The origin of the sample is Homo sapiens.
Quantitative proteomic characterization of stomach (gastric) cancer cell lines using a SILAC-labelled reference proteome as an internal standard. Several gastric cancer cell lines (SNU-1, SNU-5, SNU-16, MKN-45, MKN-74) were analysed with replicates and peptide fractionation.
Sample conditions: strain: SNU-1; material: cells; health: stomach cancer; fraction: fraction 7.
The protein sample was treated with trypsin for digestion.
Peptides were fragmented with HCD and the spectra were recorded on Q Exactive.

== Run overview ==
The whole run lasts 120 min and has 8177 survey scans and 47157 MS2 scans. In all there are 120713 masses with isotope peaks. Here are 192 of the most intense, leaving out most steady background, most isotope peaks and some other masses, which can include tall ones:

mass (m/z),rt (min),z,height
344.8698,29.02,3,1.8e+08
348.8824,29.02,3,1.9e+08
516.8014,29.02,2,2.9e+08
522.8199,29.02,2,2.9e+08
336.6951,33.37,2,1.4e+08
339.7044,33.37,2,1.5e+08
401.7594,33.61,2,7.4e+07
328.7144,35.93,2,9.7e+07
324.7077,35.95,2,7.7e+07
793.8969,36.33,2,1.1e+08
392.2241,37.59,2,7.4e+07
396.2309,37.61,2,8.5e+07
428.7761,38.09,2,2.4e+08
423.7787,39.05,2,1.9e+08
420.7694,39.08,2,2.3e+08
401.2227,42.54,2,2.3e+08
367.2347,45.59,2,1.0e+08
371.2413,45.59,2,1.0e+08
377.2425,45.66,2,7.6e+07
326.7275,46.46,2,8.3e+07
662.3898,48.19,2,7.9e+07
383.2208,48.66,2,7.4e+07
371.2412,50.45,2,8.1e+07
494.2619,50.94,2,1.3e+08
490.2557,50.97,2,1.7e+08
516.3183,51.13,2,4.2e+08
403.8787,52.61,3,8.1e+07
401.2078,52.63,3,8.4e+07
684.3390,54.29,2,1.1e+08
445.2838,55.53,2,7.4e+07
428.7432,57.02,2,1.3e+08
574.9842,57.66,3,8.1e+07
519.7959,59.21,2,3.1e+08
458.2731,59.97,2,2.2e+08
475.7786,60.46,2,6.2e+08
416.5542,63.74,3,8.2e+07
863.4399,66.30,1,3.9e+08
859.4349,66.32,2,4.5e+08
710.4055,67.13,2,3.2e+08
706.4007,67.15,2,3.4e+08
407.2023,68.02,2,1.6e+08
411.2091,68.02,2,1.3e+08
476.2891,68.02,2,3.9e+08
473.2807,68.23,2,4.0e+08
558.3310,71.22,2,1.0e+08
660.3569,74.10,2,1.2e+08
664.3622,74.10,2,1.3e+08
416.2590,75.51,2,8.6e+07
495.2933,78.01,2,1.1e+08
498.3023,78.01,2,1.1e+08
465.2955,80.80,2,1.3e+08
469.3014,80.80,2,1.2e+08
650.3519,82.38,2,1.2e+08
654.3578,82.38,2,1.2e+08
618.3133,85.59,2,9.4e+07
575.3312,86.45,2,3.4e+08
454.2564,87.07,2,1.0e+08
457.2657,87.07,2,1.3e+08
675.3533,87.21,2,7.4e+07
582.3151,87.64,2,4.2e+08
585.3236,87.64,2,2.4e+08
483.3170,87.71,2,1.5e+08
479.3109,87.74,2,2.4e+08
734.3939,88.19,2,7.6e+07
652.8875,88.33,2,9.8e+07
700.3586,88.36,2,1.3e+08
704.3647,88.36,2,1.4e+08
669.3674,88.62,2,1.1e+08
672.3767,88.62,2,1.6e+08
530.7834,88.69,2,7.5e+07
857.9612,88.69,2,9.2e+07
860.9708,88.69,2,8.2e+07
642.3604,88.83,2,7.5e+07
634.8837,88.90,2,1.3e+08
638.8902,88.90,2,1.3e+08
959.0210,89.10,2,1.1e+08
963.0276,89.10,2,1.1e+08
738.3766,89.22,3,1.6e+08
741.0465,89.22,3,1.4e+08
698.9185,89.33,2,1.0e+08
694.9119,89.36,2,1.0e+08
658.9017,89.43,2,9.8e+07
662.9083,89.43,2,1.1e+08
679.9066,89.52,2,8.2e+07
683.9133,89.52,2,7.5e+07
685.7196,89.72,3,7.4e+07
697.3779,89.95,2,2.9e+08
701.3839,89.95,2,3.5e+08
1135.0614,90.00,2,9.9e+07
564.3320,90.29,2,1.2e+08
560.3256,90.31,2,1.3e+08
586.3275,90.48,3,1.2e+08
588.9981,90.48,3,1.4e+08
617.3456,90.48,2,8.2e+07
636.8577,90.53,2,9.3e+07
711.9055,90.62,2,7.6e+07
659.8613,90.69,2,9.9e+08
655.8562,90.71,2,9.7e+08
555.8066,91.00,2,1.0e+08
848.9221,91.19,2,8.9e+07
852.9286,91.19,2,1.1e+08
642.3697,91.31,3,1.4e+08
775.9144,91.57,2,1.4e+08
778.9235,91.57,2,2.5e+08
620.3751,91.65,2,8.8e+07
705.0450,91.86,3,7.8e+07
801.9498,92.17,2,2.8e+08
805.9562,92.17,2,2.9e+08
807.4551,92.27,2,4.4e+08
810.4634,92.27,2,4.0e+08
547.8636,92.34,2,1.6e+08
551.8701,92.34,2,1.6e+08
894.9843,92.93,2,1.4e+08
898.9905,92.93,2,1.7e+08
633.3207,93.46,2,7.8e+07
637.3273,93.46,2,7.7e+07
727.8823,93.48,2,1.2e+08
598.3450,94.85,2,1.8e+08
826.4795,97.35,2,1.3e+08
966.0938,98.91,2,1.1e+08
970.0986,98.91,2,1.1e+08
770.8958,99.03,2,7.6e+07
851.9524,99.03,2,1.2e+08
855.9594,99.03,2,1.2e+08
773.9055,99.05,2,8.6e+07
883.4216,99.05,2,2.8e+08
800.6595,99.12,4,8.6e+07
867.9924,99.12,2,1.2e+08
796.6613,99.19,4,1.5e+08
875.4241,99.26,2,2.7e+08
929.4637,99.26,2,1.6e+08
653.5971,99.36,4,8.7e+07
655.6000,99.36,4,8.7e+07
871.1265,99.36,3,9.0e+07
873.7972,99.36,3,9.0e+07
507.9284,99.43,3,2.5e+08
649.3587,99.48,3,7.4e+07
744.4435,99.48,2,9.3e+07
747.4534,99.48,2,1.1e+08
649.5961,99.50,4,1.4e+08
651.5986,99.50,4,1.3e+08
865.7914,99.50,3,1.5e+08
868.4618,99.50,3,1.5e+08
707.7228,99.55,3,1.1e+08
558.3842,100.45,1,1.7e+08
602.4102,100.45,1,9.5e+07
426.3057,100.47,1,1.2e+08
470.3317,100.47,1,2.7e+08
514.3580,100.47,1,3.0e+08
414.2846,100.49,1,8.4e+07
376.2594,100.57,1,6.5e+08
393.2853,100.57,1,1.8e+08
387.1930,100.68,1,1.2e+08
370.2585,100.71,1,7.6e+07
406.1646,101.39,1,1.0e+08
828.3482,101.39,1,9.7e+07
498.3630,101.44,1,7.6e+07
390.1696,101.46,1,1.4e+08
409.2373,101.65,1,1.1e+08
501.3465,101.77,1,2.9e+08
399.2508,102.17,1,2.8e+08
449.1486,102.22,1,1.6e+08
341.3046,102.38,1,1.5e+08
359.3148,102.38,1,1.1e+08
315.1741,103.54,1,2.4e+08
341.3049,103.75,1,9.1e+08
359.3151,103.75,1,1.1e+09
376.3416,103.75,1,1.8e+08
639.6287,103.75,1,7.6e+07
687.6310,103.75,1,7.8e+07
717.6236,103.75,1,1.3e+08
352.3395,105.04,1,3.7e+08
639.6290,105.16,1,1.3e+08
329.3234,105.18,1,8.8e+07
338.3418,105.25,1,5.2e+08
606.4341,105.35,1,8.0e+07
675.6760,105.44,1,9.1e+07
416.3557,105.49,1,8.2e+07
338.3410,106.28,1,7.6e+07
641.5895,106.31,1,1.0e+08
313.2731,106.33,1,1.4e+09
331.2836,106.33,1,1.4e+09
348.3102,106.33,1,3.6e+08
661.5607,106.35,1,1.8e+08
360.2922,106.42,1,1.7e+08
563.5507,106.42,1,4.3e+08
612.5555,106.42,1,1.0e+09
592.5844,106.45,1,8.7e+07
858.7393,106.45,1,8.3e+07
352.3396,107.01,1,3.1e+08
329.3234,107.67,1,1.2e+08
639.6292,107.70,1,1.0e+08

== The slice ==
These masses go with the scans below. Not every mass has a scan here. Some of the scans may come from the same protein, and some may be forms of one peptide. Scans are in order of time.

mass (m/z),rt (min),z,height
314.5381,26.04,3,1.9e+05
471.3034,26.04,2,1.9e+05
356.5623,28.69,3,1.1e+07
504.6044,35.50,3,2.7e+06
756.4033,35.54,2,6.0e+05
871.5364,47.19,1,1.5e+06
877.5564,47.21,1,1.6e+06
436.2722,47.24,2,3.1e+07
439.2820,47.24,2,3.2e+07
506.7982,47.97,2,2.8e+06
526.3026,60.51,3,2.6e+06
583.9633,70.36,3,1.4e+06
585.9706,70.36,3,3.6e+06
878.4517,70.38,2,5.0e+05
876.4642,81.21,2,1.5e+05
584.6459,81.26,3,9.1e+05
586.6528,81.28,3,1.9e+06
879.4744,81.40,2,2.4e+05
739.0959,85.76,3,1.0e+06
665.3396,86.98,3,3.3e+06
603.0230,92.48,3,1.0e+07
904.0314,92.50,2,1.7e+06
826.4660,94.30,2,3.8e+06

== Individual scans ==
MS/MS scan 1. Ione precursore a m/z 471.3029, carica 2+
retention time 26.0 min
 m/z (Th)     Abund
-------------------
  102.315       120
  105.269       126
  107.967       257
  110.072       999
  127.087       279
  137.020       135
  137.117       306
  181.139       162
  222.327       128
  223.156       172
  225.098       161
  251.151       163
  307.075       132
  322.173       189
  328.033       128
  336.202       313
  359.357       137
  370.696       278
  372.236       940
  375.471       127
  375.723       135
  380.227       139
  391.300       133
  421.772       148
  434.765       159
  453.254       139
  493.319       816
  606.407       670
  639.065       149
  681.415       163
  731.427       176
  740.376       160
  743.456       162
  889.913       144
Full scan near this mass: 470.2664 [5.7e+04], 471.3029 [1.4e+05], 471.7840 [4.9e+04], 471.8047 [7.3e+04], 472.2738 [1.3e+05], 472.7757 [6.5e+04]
Peak assignments: y1 +R[Label:13C(6)] = 181.139, y3 +QA = 380.227, y4 +I = 493.319, y5 +I = 606.407, y6 +H = 743.456, y6 2+ = 372.236, y7 2+ +V = 421.772, b3 +VVH = 336.202, internal HI-CO = 223.156, internal HI = 251.151, immonium H = 110.072
Best candidate: VVHIIQAR[Label:13C(6)]
ID confidence: near certain

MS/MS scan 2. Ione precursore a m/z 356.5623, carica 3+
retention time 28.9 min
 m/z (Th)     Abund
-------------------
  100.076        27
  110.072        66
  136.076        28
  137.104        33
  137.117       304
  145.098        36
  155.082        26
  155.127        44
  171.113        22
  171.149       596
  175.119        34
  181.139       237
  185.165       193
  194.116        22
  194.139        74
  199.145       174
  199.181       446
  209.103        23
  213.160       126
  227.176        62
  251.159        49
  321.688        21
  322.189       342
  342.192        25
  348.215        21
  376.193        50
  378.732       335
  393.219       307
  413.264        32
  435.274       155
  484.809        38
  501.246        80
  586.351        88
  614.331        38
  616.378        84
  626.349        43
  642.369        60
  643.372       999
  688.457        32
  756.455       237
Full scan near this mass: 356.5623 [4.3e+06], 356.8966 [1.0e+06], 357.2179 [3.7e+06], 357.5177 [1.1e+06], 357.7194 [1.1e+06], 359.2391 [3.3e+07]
Peak assignments: y1 +R[Label:13C(6)] = 181.139, y7 = 756.455, y7 2+ = 378.732, y8 2+ +L = 435.274, y9 2+ +V = 484.809, b2 +VV = 199.145, a2 = 171.149
Best candidate: VVLASASPR[Label:13C(6)]R[Label:13C(6)]
ID confidence: toss-up

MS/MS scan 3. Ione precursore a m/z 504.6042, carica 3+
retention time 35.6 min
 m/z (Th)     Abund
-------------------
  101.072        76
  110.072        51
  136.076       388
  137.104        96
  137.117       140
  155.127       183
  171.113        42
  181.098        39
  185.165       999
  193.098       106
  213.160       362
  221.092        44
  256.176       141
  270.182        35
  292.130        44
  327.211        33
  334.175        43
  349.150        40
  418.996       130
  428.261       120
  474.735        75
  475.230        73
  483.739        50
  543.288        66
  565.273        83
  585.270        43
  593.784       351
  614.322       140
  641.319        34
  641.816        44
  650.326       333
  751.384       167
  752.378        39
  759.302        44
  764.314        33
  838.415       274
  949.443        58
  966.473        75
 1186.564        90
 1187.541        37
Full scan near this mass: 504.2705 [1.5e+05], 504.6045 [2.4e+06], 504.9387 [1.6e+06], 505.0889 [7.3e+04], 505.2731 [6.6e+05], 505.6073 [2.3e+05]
Peak assignments: y1 +K[Label:13C(6)15N(2)] = 155.127, y2 +T = 256.176, y3 +A = 327.211, y4 +T = 428.261, y5 +D = 543.288, y6 +A = 614.322, y7 +H = 751.384, y8 +S = 838.415, y9 +Q = 966.473, y9 2+ = 483.739, y10 2+ +Y = 565.273, y11 +G = 1186.564, y11 2+ = 593.784, y12 2+ +I = 650.326, b2 +IV = 213.160, y1-H2O = 137.117, y9-NH3 = 949.443, y9-H2O 2+ = 474.735, y9-NH3 2+ = 475.230, y11-NH3 2+ = 585.270, y12-H2O 2+ = 641.319, y12-NH3 2+ = 641.816, a2 = 185.165, internal IG = 171.113, internal GY-CO = 193.098, internal GY = 221.092, internal VIG = 270.182, internal YQ = 292.130, internal IGY = 334.175, internal GYQ = 349.150, immonium Q = 101.072, immonium H = 110.072, immonium Y = 136.076
Best candidate: IVIGYQSHADTATK[Label:13C(6)15N(2)]
ID confidence: near certain

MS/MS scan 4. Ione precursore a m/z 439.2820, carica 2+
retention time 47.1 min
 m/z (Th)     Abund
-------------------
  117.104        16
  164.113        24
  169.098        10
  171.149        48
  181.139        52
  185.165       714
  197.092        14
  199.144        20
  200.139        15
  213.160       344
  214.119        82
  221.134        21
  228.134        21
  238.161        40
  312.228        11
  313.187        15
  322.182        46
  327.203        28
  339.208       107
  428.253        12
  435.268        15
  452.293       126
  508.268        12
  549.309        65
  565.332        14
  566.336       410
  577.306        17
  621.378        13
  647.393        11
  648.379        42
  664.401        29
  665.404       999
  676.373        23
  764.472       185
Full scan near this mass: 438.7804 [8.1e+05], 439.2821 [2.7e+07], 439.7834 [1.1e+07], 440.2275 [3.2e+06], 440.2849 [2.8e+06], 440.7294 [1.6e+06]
Peak assignments: y1 +R[Label:13C(6)] = 181.139, y2 +G = 238.161, y3 +T = 339.208, y4 +L = 452.293, y5 +N = 566.336, y6 +V = 665.404, y7 +V = 764.472, b2 +IV = 213.160, b3 +V = 312.228, y1-NH3 = 164.113, y2-NH3 = 221.134, y3-NH3 = 322.182, y4-NH3 = 435.268, y5-NH3 = 549.309, y6-H2O = 647.393, y6-NH3 = 648.379, a2 = 185.165, internal VV-CO = 171.149, internal VV = 199.144, internal NL-CO = 200.139, internal VN = 214.119, internal NL = 228.134, internal VVN = 313.187, internal VNL = 327.203, internal VNLT = 428.253
Best candidate: IVVNLTGR[Label:13C(6)]
ID confidence: near certain

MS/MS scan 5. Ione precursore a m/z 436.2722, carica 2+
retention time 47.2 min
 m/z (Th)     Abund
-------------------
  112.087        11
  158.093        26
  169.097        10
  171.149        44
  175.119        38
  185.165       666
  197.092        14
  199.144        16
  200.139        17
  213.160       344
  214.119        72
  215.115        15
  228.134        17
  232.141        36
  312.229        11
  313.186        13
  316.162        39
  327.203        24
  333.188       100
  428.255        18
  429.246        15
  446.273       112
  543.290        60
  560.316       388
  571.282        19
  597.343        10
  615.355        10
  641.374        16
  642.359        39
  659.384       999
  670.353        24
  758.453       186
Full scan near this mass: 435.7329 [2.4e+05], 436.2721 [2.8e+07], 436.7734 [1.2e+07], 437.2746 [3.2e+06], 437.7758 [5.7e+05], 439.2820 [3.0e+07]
Relative to scan 4, this peptide measures about 6.02 Da lighter. Shared peaks include that scan's b2 and b3. Moved by the same mass: scan 4's y1 to 175.119, y2 to 232.141, y3 to 333.188, y4 to 446.273, y5 to 560.316.
Peak assignments: y1 +R = 175.119, y2 +G = 232.141, y3 +T = 333.188, y4 +L = 446.273, y5 +N = 560.316, y6 +V = 659.384, y7 +V = 758.453, b2 +IV = 213.160, b3 +V = 312.229, y1-NH3 = 158.093, y2-NH3 = 215.115, y3-NH3 = 316.162, y4-NH3 = 429.246, y5-NH3 = 543.290, y6-H2O = 641.374, y6-NH3 = 642.359, a2 = 185.165, internal VV-CO = 171.149, internal VV = 199.144, internal NL-CO = 200.139, internal VN = 214.119, internal NL = 228.134, internal VVN = 313.186, internal VNL = 327.203, immonium R-NH3 = 112.087
Best candidate: IVVNLTGR
ID confidence: near certain

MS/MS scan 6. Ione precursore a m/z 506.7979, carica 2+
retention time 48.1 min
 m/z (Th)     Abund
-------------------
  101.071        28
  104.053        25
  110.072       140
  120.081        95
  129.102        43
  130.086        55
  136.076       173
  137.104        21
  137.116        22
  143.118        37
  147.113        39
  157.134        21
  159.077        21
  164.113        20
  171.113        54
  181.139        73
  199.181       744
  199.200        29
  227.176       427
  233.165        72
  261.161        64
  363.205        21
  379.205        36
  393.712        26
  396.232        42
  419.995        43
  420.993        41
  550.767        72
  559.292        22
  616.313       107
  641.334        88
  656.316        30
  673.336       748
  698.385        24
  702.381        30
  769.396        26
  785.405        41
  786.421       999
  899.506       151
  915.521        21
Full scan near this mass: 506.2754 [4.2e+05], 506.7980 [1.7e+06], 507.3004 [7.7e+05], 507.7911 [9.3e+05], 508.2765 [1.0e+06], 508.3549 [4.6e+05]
Peak assignments: y1 +R[Label:13C(6)] = 181.139, y3 +QS = 396.232, y4 +Y = 559.292, y5 +G = 616.313, y6 +G = 673.336, y7 +L = 786.421, y7 2+ = 393.712, y8 +L = 899.506, b2 +IL = 227.176, y1-NH3 = 164.113, y3-NH3 = 379.205, y6-NH3 = 656.316, y7-NH3 = 769.396, a2 = 199.181, internal LG-CO = 143.118, internal LG = 171.113, immonium Q = 101.071, immonium Y = 136.076
Best candidate: ILLGGYQSR[Label:13C(6)]
ID confidence: near certain

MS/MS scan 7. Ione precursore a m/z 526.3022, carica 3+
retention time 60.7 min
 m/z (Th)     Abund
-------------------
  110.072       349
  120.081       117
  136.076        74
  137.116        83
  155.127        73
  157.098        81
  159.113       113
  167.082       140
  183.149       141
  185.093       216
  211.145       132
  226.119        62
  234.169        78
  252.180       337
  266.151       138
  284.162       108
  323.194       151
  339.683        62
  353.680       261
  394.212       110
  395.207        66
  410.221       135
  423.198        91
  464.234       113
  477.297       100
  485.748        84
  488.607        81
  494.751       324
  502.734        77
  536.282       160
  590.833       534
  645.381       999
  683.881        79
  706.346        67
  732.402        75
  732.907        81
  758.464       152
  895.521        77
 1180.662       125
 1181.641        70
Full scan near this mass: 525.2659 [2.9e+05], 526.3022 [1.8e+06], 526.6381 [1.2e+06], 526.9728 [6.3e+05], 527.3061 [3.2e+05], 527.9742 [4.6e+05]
Peak assignments: y1 +K[Label:13C(6)15N(2)] = 155.127, y2 +P = 252.180, y5 +GPA = 477.297, y7 +PA = 645.381, y7 2+ = 323.194, y8 +L = 758.464, y9 +H = 895.521, y12 +PST = 1180.662, y12 2+ = 590.833, y14 2+ +SV = 683.881, y15 2+ +P = 732.402, y15 3+ = 488.607, b2 +LP = 211.145, b8 2+ = 410.221, y1-H2O = 137.116, y2-H2O = 234.169, y6-NH3 2+ = 266.151, a2 = 183.149, internal PS-CO = 157.098, internal PS-H2O = 167.082, internal PS = 185.093, internal PAG = 226.119, internal PSV = 284.162, internal PSTH = 423.198, internal PSTHL = 536.282, immonium H = 110.072, y15 2+ iso1 = 732.907
Best candidate: LPSVPSTHLPAGPAPK[Label:13C(6)15N(2)]
ID confidence: near certain

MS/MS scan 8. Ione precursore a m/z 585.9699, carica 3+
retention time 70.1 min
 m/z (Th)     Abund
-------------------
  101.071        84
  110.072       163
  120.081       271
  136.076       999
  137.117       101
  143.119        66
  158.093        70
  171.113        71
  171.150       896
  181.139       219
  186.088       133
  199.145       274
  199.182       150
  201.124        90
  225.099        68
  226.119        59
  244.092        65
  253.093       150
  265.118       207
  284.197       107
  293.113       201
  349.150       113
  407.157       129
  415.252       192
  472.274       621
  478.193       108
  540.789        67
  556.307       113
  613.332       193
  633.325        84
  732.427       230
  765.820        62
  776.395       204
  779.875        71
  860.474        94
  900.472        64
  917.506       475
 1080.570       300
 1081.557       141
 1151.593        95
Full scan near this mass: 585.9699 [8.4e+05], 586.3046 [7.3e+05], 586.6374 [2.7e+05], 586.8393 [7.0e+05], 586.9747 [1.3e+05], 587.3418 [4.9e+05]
Peak assignments: y1 +R[Label:13C(6)] = 181.139, y3 +PH = 415.252, y4 +G = 472.274, y6 +FI = 732.427, y8 +GQ = 917.506, y9 +Y = 1080.570, y9 2+ = 540.789, y11 2+ +NA = 633.325, b2 +VV = 199.145, y8-NH3 = 900.472, b14-NH3 2+ = 779.875, a2 = 171.150, internal IG-CO = 143.119, internal NA-CO = 158.093, internal IG = 171.113, internal NA = 186.088, internal EN = 244.092, internal YE-CO = 265.118, internal YE = 293.113, internal NAY = 349.150, internal YEN = 407.157, internal YENA = 478.193, immonium Q = 101.071, immonium H = 110.072, immonium F = 120.081, immonium Y = 136.076
Best candidate: VVYENAYGQFIGPHR[Label:13C(6)]
ID confidence: near certain

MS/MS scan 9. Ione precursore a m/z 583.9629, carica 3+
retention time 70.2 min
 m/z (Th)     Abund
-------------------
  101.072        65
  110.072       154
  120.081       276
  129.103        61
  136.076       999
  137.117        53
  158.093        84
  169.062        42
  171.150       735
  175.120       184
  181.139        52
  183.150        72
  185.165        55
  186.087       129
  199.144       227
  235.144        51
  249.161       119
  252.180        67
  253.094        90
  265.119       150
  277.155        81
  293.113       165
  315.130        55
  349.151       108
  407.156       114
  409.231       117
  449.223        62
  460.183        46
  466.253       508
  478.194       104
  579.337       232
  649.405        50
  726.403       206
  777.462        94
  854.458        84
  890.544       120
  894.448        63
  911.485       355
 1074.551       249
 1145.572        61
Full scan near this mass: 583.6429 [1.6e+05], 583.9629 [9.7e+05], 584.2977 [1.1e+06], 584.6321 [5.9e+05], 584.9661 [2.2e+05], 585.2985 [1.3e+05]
Compared with scan 8, this peptide measures about 6.02 Da lighter. Recurring here: scan 8's b2. Shifted by that mass: that scan's y1 to 175.120, y3 to 409.231, y4 to 466.253, y6 to 726.403, y8 to 911.485.
Peak assignments: y1 +R = 175.120, y3 +PH = 409.231, y4 +G = 466.253, y5 +I = 579.337, y6 +F = 726.403, y7 +Q = 854.458, y8 +G = 911.485, y9 +Y = 1074.551, b2 +VV = 199.144, y1-NH3 = 158.093, y4-NH3 = 449.223, y8-NH3 = 894.448, a2 = 171.150, internal NA = 186.087, internal YE-CO = 265.119, internal YE = 293.113, internal ENA = 315.130, internal NAY = 349.151, internal YEN = 407.156, internal YENA = 478.194, immonium Q = 101.072, immonium H = 110.072, immonium F = 120.081, immonium Y = 136.076
Best candidate: VVYENAYGQFIGPHR
ID confidence: near certain

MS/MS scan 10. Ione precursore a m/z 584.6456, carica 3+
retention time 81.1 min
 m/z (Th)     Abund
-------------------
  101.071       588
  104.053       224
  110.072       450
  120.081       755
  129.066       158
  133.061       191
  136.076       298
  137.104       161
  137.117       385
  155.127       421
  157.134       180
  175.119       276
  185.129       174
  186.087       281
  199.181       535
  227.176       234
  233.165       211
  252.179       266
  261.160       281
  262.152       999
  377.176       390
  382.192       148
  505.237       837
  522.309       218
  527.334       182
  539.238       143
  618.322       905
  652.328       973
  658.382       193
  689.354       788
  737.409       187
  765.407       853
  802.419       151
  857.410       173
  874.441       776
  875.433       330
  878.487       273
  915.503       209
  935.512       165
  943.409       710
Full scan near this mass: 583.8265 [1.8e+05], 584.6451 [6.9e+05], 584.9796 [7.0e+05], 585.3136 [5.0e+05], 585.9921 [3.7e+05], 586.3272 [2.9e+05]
Peak assignments: y1 +R = 175.119, y2 +S = 262.152, y3 +D = 377.176, y4 +Q = 505.237, y5 +L = 618.322, y6 +A = 689.354, y8 +GQ = 874.441, b3 +LMH = 382.192, b6 +QAA = 652.328, b7 +L = 765.407, b8 +L = 878.487, b9 +G = 935.512, y8-NH3 = 857.410, a7 = 737.409, internal AL-CO = 157.134, internal AL = 185.129, internal GQ = 186.087, internal LL-CO = 199.181, internal LL = 227.176, immonium Q = 101.071, immonium M = 104.053, immonium H = 110.072
Best candidate: LMHQAALLGQALQDSR
ID confidence: near certain

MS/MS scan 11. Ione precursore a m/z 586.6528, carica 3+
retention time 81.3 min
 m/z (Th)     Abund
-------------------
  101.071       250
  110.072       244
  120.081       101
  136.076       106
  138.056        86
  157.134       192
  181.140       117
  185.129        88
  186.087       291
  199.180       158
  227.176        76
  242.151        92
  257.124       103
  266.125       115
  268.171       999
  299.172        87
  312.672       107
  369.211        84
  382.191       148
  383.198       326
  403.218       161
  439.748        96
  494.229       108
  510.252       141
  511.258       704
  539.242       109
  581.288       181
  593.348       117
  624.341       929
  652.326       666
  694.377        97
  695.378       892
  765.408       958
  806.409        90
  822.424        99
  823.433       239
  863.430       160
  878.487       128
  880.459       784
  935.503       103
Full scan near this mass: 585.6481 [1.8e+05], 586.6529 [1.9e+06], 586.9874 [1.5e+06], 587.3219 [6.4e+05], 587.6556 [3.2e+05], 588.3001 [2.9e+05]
Against scan 10, this peptide measures about 6.02 Da heavier. The peaks in common include scan 10's b3, b6, b7, b8 and b9. Moved by the same mass: scan 10's y1 to 181.140, y2 to 268.171, y3 to 383.198, y4 to 511.258, y5 to 624.341.
Peak assignments: y1 +R[Label:13C(6)] = 181.140, y2 +S = 268.171, y3 +D = 383.198, y4 +Q = 511.258, y5 +L = 624.341, y5 2+ = 312.672, y6 +A = 695.378, y7 +Q = 823.433, y8 +G = 880.459, b3 +LMH = 382.191, b4 +Q = 510.252, b5 +A = 581.288, b6 +A = 652.326, b7 +L = 765.408, b8 +L = 878.487, b8 2+ = 439.748, b9 +G = 935.503, y4-NH3 = 494.229, y7-NH3 = 806.409, y7-H2O 2+ = 403.218, y8-NH3 = 863.430, internal AL-CO = 157.134, internal AL = 185.129, internal GQ = 186.087, internal LL-CO = 199.180, internal LL = 227.176, internal LQ = 242.151, internal GQA = 257.124, internal HQ = 266.125, internal LGQ = 299.172, immonium Q = 101.071, immonium H = 110.072
Best candidate: LMHQAALLGQALQDSR[Label:13C(6)]
ID confidence: near certain

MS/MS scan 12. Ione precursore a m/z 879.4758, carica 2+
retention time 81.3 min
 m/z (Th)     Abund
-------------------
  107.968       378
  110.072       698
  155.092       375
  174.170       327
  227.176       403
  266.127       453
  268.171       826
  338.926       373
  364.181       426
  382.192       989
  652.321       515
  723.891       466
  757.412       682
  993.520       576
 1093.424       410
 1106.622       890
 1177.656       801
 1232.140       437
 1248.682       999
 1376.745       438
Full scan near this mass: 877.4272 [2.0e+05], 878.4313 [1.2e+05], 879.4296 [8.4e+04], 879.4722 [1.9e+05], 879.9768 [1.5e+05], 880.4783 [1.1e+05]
The same neutral mass as scan 11, in a different charge state and at about the same time. The peaks in common include scan 11's b3, b6 and y2.
Peak assignments: y2 +SR[Label:13C(6)] = 268.171, y10 = 1106.622, y11 +A = 1177.656, y12 +A = 1248.682, y13 +Q = 1376.745, y14 2+ +H = 757.412, b3 +LMH = 382.192, b6 +QAA = 652.321, b3-H2O = 364.181, internal LL = 227.176, immonium H = 110.072
Best candidate: LMHQAALLGQALQDSR[Label:13C(6)]
ID confidence: very likely

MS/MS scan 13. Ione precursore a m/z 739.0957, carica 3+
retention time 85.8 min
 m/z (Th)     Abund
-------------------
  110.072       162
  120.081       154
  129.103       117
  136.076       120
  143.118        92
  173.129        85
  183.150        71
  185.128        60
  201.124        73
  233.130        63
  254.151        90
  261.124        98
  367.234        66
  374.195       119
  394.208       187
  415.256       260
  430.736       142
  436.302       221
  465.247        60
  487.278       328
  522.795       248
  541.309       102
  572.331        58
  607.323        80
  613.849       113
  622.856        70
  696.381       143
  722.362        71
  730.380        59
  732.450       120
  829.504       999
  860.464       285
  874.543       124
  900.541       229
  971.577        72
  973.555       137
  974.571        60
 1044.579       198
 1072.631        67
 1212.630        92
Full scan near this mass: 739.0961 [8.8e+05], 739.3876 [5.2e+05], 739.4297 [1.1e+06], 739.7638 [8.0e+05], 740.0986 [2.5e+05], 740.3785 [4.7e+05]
Peak assignments: y4 = 436.302, y7 +PAQ = 732.450, y8 +P = 829.504, y8 2+ = 415.256, y9 +A = 900.541, y10 +A = 971.577, y11 +T = 1072.631, b2 +SL = 201.124, b8 2+ = 374.195, b9 +L = 860.464, b9 2+ = 430.736, b10 +L = 973.555, b10 2+ = 487.278, b11 +A = 1044.579, b11 2+ = 522.795, b12 2+ +V = 572.331, b13 2+ +T = 622.856, b13-H2O 2+ = 613.849, a2 = 173.129, internal LA = 185.128, internal PPAQ = 394.208, immonium H = 110.072
Best candidate: SLHSAGPPLLAVTAAPPAQPLAK[Label:13C(6)15N(2)]
ID confidence: near certain

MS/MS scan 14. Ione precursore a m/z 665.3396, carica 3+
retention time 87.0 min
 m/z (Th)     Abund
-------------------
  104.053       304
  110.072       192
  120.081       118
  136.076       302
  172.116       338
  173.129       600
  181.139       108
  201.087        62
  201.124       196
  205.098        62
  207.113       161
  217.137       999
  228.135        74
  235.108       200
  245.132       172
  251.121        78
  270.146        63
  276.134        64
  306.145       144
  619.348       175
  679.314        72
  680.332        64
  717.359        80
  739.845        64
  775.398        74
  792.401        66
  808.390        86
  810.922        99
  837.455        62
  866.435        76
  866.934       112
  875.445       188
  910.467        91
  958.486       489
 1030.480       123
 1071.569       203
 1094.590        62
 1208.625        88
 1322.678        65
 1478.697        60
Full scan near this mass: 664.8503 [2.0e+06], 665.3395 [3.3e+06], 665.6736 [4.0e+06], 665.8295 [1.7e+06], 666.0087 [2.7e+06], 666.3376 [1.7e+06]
Peak assignments: y1 +R[Label:13C(6)] = 181.139, y8 = 958.486, y9 +I = 1071.569, y10 +H = 1208.625, y11 +N = 1322.678, y13 2+ +VQ = 775.398, y14 2+ +A = 810.922, y15 2+ +E = 875.445, b2 +MI = 245.132, y12-NH3 2+ = 717.359, y15-H2O 2+ = 866.435, y15-NH3 2+ = 866.934, a2 = 217.137, internal SL-CO = 173.129, internal EA = 201.087, internal SL = 201.124, internal VQ = 228.135, immonium M = 104.053, immonium H = 110.072, immonium Y = 136.076
Best candidate: MIEAVQNHIGSLNWGYR[Label:13C(6)]
ID confidence: near certain

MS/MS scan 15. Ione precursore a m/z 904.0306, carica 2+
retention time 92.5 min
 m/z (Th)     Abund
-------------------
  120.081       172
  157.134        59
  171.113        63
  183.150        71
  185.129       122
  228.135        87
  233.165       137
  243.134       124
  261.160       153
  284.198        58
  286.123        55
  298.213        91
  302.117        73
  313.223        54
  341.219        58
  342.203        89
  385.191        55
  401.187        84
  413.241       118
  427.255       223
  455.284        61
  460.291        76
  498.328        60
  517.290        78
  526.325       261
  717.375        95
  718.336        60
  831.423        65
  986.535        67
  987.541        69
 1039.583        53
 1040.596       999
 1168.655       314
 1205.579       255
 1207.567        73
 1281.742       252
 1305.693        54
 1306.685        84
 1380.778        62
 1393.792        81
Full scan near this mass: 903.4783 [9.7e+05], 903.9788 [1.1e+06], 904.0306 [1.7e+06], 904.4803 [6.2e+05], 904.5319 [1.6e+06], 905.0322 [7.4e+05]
Peak assignments: y4 = 517.290, y6 +AE = 717.375, y9 +PLI = 1040.596, y10 +Q = 1168.655, y11 +L = 1281.742, b2 +AL = 185.129, b3 +I = 298.213, b4 +E = 427.255, b5 +V = 526.325, a2 = 157.134, a5 = 498.328, internal IE = 243.134, internal VLQ = 341.219, internal IEV = 342.203, internal LIEV = 455.284
Best candidate: ALIEVLQPLIAEHQAR[Label:13C(6)]
ID confidence: near certain

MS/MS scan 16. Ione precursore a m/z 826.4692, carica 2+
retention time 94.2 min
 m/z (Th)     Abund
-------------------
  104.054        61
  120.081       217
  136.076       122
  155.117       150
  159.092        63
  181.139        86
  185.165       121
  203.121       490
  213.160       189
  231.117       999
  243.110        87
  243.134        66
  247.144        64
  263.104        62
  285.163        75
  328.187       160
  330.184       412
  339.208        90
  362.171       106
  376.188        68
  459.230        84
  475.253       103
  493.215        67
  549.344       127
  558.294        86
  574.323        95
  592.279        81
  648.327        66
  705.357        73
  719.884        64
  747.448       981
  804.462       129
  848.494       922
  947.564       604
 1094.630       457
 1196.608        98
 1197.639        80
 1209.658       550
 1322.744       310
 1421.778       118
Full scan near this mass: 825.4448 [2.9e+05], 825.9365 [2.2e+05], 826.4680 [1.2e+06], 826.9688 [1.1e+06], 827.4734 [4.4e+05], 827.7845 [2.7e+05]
Peak assignments: y1 +R[Label:13C(6)] = 181.139, y3 +GT = 339.208, y5 +PL = 549.344, y7 +PT = 747.448, y8 +T = 848.494, y9 +V = 947.564, y10 +F = 1094.630, y11 +D = 1209.658, y12 +L = 1322.744, b2 +VM = 231.117, b3 +V = 330.184, b5 +LD = 558.294, b6 +F = 705.357, a2 = 203.121, internal VL-CO = 185.165, internal VL = 213.160, internal FV = 247.144, internal DF = 263.104, internal VLD = 328.187, internal DFV = 362.171, internal LDF = 376.188, internal MVLD = 459.230, internal VLDF = 475.253, immonium M = 104.054, immonium F = 120.081
Best candidate: VMVLDFVTPTPLGTR[Label:13C(6)]
ID confidence: very likely

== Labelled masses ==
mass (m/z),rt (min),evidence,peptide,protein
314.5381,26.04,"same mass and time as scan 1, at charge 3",VVHIIQAR[Label:13C(6)],BRD2
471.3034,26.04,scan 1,VVHIIQAR[Label:13C(6)],BRD2
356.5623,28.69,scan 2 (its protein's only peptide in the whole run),VVLASASPR[Label:13C(6)]R[Label:13C(6)] (only a guess),"ASMTL, if the peptide is right (rests on one peptide)"
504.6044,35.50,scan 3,IVIGYQSHADTATK[Label:13C(6)15N(2)],EIF4E
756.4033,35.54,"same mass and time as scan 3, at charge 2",IVIGYQSHADTATK[Label:13C(6)15N(2)],EIF4E
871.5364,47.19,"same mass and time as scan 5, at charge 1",IVVNLTGR,RPS15A
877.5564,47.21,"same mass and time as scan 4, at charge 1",IVVNLTGR[Label:13C(6)],RPS15A
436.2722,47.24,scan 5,IVVNLTGR,RPS15A
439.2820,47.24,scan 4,IVVNLTGR[Label:13C(6)],RPS15A
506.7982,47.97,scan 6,ILLGGYQSR[Label:13C(6)],CDC5L
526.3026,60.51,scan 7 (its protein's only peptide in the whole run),LPSVPSTHLPAGPAPK[Label:13C(6)15N(2)],CHMP4A (rests on one peptide)
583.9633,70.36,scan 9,VVYENAYGQFIGPHR,TXNRD1
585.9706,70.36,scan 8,VVYENAYGQFIGPHR[Label:13C(6)],TXNRD1
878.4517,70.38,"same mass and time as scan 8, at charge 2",VVYENAYGQFIGPHR[Label:13C(6)],TXNRD1
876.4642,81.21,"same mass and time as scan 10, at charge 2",LMHQAALLGQALQDSR,TXNRD1
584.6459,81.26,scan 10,LMHQAALLGQALQDSR,TXNRD1
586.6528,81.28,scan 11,LMHQAALLGQALQDSR[Label:13C(6)],TXNRD1
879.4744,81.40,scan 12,LMHQAALLGQALQDSR[Label:13C(6)],TXNRD1
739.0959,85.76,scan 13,SLHSAGPPLLAVTAAPPAQPLAK[Label:13C(6)15N(2)],BRD2
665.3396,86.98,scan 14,MIEAVQNHIGSLNWGYR[Label:13C(6)],TXNRD1
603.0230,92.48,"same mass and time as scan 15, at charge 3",ALIEVLQPLIAEHQAR[Label:13C(6)],WARS1
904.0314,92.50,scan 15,ALIEVLQPLIAEHQAR[Label:13C(6)],WARS1
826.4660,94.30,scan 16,VMVLDFVTPTPLGTR[Label:13C(6)],TXNRD1

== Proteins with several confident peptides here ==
- Scans 1 and 13: 2 peptides of Bromodomain-containing protein 2 (BRD2, P25440). These scans cover residues 253-275 and 665-672 of its 801 residues.
- Scans 8, 9, 10, 11, 12, 14 and 16: 4 peptides of Thioredoxin reductase 1, cytoplasmic (TXNRD1, Q16881). These scans cover residues 188-202, 219-234, 251-267 and 275-289 of its 649 residues.